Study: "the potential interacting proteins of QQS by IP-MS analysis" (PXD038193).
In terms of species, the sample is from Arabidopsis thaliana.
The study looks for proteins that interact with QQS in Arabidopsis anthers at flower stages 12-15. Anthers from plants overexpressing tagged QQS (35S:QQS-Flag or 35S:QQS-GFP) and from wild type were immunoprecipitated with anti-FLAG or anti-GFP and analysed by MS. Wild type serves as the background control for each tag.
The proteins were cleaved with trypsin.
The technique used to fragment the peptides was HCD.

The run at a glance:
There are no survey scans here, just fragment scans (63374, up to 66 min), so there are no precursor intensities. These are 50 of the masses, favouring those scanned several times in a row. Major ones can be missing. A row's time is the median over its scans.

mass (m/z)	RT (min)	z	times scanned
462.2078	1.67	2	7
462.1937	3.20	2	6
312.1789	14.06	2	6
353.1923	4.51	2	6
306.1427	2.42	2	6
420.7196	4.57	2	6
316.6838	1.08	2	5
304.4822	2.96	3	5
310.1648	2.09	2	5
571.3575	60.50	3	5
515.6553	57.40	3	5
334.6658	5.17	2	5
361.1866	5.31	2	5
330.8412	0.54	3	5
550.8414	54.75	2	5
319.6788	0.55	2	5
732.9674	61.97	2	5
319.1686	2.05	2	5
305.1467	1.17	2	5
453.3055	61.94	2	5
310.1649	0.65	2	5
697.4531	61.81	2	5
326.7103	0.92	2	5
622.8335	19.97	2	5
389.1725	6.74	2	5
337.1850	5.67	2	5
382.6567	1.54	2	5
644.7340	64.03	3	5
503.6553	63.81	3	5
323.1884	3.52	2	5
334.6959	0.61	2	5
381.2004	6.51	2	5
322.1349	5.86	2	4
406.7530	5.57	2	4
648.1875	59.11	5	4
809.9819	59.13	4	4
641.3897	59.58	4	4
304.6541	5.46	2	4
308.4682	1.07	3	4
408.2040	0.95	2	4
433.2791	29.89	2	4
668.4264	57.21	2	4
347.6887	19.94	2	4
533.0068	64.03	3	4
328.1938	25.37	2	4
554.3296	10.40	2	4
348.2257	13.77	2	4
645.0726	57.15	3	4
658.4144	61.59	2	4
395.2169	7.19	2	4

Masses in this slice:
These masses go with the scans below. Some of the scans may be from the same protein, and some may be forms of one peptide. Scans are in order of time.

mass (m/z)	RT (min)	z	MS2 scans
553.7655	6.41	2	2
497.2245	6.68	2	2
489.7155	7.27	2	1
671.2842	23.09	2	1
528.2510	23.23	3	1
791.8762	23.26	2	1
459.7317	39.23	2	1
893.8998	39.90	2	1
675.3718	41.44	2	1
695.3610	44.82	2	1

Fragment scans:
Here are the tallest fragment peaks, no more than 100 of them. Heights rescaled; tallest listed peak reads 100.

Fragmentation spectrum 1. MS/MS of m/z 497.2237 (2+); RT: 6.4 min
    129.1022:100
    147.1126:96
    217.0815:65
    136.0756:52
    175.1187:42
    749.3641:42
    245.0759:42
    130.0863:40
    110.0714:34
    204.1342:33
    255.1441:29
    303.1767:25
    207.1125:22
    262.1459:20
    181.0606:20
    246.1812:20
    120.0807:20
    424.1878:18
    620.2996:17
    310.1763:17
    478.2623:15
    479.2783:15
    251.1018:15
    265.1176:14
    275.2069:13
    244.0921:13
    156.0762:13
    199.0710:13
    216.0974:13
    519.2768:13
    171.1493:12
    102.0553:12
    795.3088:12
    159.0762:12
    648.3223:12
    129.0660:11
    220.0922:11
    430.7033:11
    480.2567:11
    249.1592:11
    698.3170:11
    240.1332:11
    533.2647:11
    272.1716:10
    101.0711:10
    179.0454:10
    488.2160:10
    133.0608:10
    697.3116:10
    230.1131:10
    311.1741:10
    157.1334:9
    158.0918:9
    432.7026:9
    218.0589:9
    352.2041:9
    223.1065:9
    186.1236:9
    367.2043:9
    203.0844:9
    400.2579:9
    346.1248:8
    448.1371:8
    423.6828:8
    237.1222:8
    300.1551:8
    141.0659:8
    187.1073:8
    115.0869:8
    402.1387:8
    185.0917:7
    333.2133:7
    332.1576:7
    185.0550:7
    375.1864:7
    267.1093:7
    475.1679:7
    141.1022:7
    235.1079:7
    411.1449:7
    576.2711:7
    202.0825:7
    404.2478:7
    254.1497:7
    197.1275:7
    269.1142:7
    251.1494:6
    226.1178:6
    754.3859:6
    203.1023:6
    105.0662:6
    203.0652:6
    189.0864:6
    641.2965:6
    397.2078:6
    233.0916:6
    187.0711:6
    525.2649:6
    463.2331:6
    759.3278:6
Peak annotations:
129.1022 y1-H2O
147.1126 y1
217.0815 a2
749.3641 y6
245.0759 b2
130.0863 y1-NH3
275.2069 y2
519.2768 y4
102.0553 Imm-E
648.3223 y5
430.7033 y7-H2O 2+
488.2160 precursor-H2O 2+
346.1248 b3
375.1864 y6 2+
475.1679 b4
404.2478 y3
Best candidate: DETEDEKK
Posterior probability: 99%

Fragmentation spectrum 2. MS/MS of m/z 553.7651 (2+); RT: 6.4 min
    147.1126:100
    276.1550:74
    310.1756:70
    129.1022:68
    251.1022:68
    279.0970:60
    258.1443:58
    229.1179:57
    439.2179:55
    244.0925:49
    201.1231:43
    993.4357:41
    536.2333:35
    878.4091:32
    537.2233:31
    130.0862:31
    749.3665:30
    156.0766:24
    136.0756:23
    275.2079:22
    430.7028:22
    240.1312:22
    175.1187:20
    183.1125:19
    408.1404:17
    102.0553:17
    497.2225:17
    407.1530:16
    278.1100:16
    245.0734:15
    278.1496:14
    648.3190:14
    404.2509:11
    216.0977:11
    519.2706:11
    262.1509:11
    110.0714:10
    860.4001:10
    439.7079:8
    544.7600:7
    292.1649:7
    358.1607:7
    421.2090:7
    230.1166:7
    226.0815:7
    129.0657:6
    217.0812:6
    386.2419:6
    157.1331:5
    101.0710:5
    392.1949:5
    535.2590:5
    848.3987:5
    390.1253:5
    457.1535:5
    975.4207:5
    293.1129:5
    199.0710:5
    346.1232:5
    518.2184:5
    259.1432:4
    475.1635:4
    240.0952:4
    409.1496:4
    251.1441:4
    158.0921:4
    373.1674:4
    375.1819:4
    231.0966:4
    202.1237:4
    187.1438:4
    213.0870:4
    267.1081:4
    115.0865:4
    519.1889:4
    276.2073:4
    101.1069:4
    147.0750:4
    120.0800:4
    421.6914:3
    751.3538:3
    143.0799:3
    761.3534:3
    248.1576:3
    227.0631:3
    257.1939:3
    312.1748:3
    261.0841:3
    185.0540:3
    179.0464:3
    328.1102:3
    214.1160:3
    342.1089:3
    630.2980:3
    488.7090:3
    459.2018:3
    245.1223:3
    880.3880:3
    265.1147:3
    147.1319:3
Against scan 1, this peptide measures about 113.08 Da heavier. Shared peaks include that scan's y1, y2, y3, y5 and y6. Shifted by that mass: that scan's b2 to 358.1607 (b3 here).
Peak annotations:
147.1126 y1
129.1022 y1-H2O
229.1179 b2
201.1231 a2
993.4357 y8
878.4091 y7
130.0862 y1-NH3
749.3665 y6
275.2079 y2
430.7028 y7-H2O 2+
102.0553 Imm-E
497.2225 y8 2+
648.3190 y5
404.2509 y3
860.4001 y7-H2O
439.7079 y7 2+
544.7600 precursor-H2O 2+
358.1607 b3
386.2419 y3-H2O
975.4207 y8-H2O
346.1232 int. DET
475.1635 int. DETE
101.1069 Imm-K
488.7090 y8-NH3 2+
Best candidate: LDETEDEKK
Posterior probability: 99%

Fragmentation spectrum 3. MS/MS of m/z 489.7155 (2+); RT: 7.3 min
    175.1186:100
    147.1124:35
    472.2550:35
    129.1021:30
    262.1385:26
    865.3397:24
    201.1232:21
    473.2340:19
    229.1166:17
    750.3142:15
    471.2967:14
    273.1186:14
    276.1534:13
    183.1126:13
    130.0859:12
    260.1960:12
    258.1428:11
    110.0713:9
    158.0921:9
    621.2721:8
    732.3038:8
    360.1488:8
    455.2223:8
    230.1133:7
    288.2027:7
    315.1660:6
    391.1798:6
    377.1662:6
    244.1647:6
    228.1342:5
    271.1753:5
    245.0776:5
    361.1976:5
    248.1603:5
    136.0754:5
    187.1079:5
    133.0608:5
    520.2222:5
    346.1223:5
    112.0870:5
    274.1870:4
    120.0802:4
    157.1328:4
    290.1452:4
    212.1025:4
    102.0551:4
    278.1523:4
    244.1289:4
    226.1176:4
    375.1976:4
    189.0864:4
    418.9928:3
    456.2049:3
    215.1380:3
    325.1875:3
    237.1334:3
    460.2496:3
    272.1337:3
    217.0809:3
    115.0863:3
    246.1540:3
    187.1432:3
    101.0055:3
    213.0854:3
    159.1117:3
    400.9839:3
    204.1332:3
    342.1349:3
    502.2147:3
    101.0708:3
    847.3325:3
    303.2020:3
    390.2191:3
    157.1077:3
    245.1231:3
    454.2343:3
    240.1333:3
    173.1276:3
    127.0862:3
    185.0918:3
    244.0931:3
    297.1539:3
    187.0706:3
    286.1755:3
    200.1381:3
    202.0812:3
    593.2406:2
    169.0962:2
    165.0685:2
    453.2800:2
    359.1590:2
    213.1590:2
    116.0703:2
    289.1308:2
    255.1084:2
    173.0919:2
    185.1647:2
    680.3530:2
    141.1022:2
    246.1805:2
Compared with scan 2, the neutral mass is about 128.10 Da lighter. Shared peaks include that scan's b2 and y1. Shifted by that mass: that scan's y3 to 276.1534 (y2 here), y5 to 520.2222 (y4 here), y6 to 621.2721 (y5 here), y7 to 750.3142 (y6 here), y8 to 865.3397 (y7 here).
Peak annotations:
147.1124 y1
129.1021 y1-H2O
865.3397 y7
201.1232 a2
229.1166 b2
750.3142 y6
276.1534 y2
130.0859 y1-NH3
258.1428 y2-H2O
621.2721 y5
732.3038 y6-H2O
391.1798 y3
520.2222 y4
346.1223 int. DET
102.0551 Imm-E
502.2147 y4-H2O
847.3325 y7-H2O
Best candidate: LDETEDEK
Posterior probability: 99%

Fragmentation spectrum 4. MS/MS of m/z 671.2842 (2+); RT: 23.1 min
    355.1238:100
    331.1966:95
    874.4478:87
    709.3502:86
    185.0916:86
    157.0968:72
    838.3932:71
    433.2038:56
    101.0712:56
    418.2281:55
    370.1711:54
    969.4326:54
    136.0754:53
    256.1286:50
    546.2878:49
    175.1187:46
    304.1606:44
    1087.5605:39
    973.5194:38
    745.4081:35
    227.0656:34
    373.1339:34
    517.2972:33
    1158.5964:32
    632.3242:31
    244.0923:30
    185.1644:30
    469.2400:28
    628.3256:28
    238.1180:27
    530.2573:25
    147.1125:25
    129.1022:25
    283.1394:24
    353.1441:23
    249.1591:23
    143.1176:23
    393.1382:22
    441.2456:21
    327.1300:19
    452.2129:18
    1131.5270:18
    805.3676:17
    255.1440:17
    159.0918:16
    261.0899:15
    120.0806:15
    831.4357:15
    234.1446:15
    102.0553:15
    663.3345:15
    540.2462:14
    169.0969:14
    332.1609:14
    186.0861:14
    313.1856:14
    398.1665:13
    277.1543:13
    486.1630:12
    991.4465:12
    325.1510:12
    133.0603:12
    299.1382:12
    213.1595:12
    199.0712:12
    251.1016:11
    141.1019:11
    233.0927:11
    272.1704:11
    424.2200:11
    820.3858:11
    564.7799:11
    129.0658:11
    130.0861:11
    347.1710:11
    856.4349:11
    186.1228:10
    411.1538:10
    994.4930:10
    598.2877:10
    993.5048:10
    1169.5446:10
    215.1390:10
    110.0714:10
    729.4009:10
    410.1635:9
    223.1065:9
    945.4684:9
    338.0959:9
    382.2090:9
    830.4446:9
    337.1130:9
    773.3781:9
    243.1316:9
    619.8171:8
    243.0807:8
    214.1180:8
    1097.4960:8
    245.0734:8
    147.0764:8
Peak annotations:
355.1238 b3-H2O
709.3502 y5
838.3932 y6
433.2038 y3
101.0712 Imm-Q
969.4326 y7
136.0754 Imm-Y
546.2878 y4
175.1187 y1
304.1606 y2
227.0656 b2-H2O
373.1339 b3
102.0553 a1
540.2462 y8-H2O 2+
486.1630 b4-H2O
820.3858 y6-H2O
1097.4960 y8
245.0734 b2
Best candidate: EDQMEYIEER
Posterior probability: 50%
Runners-up: EDQMEYLEER [50%]
Apparently also in the isolation window: SPANVEIDVSPSK, charge 2, m/z 671.85; its peaks: y1 147.1125, b2 185.0916, y2 234.1446, b3 256.1286, y3 331.1966, b4 370.1711, y4 418.2281, b5 469.2400, y5 517.2972, y6 632.3242, y7 745.4081, y8 874.4478, y9 973.5194, y10 1087.5605, y11 1158.5964

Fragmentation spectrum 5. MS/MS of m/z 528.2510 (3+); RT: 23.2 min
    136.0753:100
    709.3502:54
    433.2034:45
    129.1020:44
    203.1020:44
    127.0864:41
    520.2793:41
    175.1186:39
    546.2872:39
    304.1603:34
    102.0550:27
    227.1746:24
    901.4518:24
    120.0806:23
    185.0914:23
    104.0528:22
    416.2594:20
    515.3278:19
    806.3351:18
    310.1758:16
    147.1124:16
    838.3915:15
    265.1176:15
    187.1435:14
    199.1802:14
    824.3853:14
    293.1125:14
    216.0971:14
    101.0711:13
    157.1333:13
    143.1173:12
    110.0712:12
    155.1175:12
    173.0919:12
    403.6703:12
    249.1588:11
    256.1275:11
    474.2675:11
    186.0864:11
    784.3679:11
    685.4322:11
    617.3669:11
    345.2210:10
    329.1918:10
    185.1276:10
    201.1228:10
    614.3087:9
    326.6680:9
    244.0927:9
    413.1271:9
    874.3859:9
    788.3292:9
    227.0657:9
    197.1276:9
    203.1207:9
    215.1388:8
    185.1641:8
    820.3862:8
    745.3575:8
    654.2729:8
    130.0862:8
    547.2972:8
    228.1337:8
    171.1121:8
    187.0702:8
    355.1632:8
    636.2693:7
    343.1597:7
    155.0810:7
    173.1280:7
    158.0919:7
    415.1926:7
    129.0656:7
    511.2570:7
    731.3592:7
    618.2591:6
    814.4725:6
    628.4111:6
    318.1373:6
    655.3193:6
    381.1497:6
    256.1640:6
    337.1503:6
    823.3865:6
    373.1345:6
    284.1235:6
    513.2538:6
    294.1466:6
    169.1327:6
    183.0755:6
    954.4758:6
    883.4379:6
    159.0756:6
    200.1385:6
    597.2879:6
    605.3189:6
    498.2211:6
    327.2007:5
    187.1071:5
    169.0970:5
Peak annotations:
136.0753 Imm-Y
709.3502 y5
433.2034 y3
175.1186 y1
546.2872 y4
304.1603 y2
102.0550 Imm-E
104.0528 Imm-M
838.3915 y6
101.0711 Imm-Q
614.3087 b5
820.3862 y6-H2O
745.3575 b6
158.0919 y1-NH3
415.1926 y3-H2O
373.1345 int. EDQ
597.2879 b5-NH3
Best candidate: LKEDQMEYIEER
Posterior probability: 50%
Runners-up: LKEDQMEYLEER [50%]

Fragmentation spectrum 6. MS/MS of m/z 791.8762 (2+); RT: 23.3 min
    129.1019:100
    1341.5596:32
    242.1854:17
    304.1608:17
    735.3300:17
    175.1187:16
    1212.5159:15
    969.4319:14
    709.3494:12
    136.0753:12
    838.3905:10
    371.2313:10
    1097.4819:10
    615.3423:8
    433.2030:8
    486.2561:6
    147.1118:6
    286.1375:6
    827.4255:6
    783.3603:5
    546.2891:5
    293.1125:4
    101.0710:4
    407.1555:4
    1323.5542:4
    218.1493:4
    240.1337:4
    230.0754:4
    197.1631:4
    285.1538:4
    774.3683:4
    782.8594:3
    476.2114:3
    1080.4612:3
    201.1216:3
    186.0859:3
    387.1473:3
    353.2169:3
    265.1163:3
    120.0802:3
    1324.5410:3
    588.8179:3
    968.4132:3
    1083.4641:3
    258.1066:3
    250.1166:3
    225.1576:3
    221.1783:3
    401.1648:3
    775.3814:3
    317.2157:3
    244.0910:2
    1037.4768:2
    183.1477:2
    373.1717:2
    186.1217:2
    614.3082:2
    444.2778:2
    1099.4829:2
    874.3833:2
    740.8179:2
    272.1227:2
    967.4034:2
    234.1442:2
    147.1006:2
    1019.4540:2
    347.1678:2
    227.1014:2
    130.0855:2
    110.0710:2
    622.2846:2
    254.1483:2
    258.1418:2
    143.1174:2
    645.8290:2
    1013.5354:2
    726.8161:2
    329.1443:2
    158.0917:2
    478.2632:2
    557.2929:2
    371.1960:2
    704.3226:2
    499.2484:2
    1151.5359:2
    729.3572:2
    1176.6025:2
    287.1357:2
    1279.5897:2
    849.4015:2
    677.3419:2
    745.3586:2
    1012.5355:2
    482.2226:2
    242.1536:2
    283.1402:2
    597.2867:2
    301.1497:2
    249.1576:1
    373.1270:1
Peak annotations:
1341.5596 y10
242.1854 b2
304.1608 y2
735.3300 y11 2+
175.1187 y1
1212.5159 y9
969.4319 y7
709.3494 y5
136.0753 Imm-Y
838.3905 y6
371.2313 b3
1097.4819 y8
433.2030 y3
486.2561 b4
783.3603 precursor-NH3 2+
546.2891 y4
293.1125 int. EY
101.0710 Imm-Q
1323.5542 y10-H2O
240.1337 int. KE-H2O
782.8594 precursor-H2O 2+
476.2114 y7-H2O 2+
1080.4612 y8-NH3
353.2169 b3-H2O
265.1163 int. EY-CO
1324.5410 y10-NH3
225.1576 b2-NH3
244.0910 int. DQ
373.1717 int. KED
614.3082 b5
1019.4540 b8-H2O
258.1418 int. KE
726.8161 y11-NH3 2+
158.0917 y1-NH3
287.1357 y2-NH3
1279.5897 b10
745.3586 b6
597.2867 b5-NH3
Best candidate: LKEDQMEYIEER
Posterior probability: 50%
Runners-up: LKEDQMEYLEER [50%]

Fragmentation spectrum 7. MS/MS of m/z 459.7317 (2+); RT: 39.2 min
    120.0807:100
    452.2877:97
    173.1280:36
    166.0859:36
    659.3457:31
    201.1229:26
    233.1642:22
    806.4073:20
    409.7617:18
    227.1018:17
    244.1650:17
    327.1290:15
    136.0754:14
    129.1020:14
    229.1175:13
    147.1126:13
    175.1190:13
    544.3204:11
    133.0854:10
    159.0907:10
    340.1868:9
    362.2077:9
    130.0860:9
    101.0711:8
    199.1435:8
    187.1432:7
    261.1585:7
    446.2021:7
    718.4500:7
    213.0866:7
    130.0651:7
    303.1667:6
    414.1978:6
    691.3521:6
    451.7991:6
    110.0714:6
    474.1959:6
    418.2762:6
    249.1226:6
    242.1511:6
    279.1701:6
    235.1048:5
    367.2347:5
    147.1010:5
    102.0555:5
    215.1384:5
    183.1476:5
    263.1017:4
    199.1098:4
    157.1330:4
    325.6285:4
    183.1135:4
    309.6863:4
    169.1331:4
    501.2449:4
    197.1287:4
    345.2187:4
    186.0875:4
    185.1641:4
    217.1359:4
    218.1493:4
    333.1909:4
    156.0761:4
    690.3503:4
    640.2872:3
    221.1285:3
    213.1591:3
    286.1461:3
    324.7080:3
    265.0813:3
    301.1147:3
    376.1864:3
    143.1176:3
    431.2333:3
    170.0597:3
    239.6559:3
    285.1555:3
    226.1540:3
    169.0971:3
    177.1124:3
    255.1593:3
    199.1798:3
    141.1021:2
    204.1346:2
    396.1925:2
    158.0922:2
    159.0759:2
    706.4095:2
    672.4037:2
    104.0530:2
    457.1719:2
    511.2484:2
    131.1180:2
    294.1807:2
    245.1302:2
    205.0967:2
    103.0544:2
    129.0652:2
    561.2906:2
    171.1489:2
Peak annotations:
120.0807 Imm-F
166.0859 y1
201.1229 a2
229.1175 b2
340.1868 int. PEL
101.0711 Imm-Q
261.1585 y2-H2O
414.1978 b4
279.1701 y2
102.0555 Imm-E
690.3503 y6
640.2872 b6
301.1147 int. DGQ
511.2484 b5
Best candidate: LDGQPELF
Posterior probability: 55%

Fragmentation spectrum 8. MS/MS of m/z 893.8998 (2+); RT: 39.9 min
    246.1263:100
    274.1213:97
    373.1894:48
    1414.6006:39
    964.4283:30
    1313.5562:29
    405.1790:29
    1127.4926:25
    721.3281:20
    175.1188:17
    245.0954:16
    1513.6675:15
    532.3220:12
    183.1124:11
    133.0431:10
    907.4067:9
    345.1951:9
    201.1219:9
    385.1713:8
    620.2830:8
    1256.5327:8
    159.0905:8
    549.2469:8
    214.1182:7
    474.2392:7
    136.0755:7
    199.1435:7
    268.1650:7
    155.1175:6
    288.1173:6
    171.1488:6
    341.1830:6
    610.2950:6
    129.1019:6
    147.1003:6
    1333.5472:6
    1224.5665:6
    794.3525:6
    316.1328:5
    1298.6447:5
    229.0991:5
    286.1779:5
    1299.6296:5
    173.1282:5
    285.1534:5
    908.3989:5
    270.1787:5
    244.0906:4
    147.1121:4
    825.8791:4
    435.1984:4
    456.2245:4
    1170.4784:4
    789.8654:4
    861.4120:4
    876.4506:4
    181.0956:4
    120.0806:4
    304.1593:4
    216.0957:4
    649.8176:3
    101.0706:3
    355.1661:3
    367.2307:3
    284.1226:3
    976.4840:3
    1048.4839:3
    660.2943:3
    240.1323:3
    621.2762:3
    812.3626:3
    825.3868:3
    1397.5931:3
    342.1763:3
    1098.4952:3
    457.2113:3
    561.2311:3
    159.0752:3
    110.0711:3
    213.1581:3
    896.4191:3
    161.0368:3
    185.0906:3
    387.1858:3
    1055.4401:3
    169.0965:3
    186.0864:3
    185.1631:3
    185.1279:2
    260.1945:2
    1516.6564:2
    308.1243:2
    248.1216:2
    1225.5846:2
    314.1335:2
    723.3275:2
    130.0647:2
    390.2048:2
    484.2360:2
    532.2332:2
Peak annotations:
246.1263 a2
274.1213 b2
373.1894 b3
1414.6006 y12
964.4283 y8
1313.5562 y11
1127.4926 y9
721.3281 y6
175.1188 y1
1513.6675 y13
183.1124 int. VT-H2O
133.0431 a1
907.4067 y7
345.1951 a3
201.1219 int. VT
620.2830 y5
1256.5327 y10
159.0905 Imm-W
549.2469 y4
474.2392 b4
136.0755 Imm-Y
288.1173 int. TGE
173.1282 int. VT-CO
435.1984 y3
456.2245 b4-H2O
304.1593 y2
660.2943 b6
159.0752 int. TG
213.1581 int. LV
387.1858 int. VTGE
186.0864 int. AN
185.1631 int. LV-CO
Best candidate: C(+57.02)LVTGEYGWTANMER
Posterior probability: 99%

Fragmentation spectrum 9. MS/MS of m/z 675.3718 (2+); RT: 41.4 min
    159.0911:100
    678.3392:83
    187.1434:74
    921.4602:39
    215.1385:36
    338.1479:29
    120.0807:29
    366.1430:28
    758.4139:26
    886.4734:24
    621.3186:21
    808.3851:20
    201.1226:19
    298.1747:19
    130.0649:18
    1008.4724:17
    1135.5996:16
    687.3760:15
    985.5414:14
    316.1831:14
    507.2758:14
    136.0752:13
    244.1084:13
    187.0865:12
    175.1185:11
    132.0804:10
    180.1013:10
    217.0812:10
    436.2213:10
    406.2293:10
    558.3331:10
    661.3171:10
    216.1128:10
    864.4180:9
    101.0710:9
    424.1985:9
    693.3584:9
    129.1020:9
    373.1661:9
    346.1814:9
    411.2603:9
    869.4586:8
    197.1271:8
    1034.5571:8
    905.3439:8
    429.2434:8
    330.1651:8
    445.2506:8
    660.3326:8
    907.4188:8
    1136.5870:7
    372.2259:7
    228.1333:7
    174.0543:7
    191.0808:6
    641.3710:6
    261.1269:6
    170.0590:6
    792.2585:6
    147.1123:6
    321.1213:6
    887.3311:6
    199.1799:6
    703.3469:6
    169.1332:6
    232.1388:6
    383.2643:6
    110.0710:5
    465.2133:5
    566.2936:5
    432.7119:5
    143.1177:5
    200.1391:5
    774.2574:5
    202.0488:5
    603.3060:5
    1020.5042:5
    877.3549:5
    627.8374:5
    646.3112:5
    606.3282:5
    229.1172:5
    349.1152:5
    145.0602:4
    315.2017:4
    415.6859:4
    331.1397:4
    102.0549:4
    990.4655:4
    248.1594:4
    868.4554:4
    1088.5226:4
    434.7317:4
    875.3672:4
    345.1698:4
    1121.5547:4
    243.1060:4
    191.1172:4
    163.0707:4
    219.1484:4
Peak annotations:
187.1434 a2
921.4602 y9
215.1385 b2
808.3851 y8
298.1747 b3-H2O
1135.5996 y11
316.1831 b3
436.2213 y4
693.3584 y7
129.1020 y1-H2O
411.2603 b4-H2O
197.1271 b2-H2O
1034.5571 y10
228.1333 int. GIG
147.1123 y1
606.3282 y6
248.1594 y2
Best candidate: TLTIIDSGIGMTK
Posterior probability: 99%

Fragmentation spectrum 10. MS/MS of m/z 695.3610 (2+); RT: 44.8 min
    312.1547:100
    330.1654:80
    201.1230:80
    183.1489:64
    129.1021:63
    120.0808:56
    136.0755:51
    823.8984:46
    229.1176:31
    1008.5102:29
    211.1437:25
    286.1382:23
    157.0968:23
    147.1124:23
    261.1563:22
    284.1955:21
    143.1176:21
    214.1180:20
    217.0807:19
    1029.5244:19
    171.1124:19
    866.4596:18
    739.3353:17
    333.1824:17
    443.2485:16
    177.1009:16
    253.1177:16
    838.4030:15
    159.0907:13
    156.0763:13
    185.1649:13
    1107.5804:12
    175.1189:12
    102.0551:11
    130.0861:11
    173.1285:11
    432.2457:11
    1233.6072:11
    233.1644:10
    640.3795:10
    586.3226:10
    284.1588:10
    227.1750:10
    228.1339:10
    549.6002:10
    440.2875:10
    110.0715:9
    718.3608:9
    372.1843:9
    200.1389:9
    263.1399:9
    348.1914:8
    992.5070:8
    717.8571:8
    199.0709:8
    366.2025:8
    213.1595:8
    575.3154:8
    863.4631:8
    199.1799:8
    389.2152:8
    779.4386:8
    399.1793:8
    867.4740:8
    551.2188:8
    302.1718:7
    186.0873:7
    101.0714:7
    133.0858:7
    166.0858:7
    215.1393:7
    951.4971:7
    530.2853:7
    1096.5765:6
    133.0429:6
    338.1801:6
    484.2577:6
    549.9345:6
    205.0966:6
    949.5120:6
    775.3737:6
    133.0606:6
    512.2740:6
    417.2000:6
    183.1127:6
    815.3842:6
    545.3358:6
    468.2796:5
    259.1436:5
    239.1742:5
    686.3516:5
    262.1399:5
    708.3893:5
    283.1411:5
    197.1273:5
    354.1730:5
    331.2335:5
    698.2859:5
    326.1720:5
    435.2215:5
Peak annotations:
129.1021 a2
120.0808 Imm-F
136.0755 Imm-Y
286.1382 int. VAD
157.0968 b2
147.1124 y1
284.1955 int. LVA
214.1180 b3
1029.5244 y9
866.4596 y8
130.0861 y1-NH3
432.2457 y4
1233.6072 y11
348.1914 int. AYL
779.4386 y7
545.3358 y5
686.3516 precursor-H2O 2+
262.1399 y2
708.3893 y6
435.2215 int. SAYL
Best candidate: GVGFYSAYLVADK
Posterior probability: 90%

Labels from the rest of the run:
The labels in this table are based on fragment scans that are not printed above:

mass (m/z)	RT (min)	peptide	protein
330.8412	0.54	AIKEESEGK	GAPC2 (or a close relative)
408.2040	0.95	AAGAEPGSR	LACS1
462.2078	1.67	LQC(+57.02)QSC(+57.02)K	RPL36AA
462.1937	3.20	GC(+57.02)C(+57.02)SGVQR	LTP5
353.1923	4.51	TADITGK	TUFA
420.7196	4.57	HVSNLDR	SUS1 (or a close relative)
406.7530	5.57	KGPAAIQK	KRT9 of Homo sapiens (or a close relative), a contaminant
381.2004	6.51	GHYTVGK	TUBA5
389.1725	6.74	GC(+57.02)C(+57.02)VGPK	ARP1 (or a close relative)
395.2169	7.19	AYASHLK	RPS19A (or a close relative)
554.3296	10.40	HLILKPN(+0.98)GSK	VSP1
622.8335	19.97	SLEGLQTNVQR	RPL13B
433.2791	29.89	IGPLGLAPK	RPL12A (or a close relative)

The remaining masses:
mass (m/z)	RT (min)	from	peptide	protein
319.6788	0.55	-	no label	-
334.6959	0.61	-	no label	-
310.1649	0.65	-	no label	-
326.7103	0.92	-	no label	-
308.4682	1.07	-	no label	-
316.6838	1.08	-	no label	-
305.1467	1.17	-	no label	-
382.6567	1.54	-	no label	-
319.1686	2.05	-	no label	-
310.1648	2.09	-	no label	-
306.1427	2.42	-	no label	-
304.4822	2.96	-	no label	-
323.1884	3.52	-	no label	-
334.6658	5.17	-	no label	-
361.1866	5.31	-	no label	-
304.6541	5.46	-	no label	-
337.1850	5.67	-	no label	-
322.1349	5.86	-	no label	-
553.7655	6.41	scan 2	LDETEDEKK	HSP90-3 (or a close relative)
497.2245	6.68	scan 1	DETEDEKK	HSP90-3 (or a close relative)
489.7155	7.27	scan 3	LDETEDEK	HSP90-3 (or a close relative)
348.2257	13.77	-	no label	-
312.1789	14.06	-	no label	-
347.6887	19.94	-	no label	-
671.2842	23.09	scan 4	EDQMEYIEER (I or L uncertain)	HSP90-3 (or a close relative)
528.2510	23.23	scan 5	LKEDQMEYIEER (I or L uncertain)	HSP90-3 (or a close relative)
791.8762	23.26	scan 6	LKEDQMEYIEER (I or L uncertain)	HSP90-3 (or a close relative)
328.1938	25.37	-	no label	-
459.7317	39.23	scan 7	LDGQPELF (uncertain)	HSP90-3 (or a close relative), if the peptide is right
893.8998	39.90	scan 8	C(+57.02)LVTGEYGWTANMER	HSP90-3 (or a close relative)
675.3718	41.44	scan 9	TLTIIDSGIGMTK	HSP90-3 (or a close relative)
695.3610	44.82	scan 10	GVGFYSAYLVADK	HSP90-3 (or a close relative)
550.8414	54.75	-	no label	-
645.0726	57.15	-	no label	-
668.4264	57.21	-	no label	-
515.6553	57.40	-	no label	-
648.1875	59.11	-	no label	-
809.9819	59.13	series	likely a PEG-type polymer or detergent, in a series with steps of C2H4O	-
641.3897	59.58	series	likely a PEG-type polymer or detergent, in a series with steps of C2H4O	-
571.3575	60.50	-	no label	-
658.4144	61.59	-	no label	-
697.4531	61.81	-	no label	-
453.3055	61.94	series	likely a PEG-type polymer or detergent, in a series with steps of C2H4O	-
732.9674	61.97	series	likely a PEG-type polymer or detergent, in a series with steps of C2H4O	-
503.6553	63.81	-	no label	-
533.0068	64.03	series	likely a PEG-type polymer or detergent, in a series with steps of C2H4O	-
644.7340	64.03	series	likely a PEG-type polymer or detergent, in a series with steps of C2H4O	-

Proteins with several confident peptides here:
- Scans 1, 2, 3, 4, 5, 6, 8, 9 and 10: 8 peptides of Heat shock protein 90-3 (HSP90-3, P51818). These scans cover residues 75-87, 122-134, 178-189, 522-530 and 569-583 of its 699 residues. Each could also come from a close relative. Scan 7 may belong here too.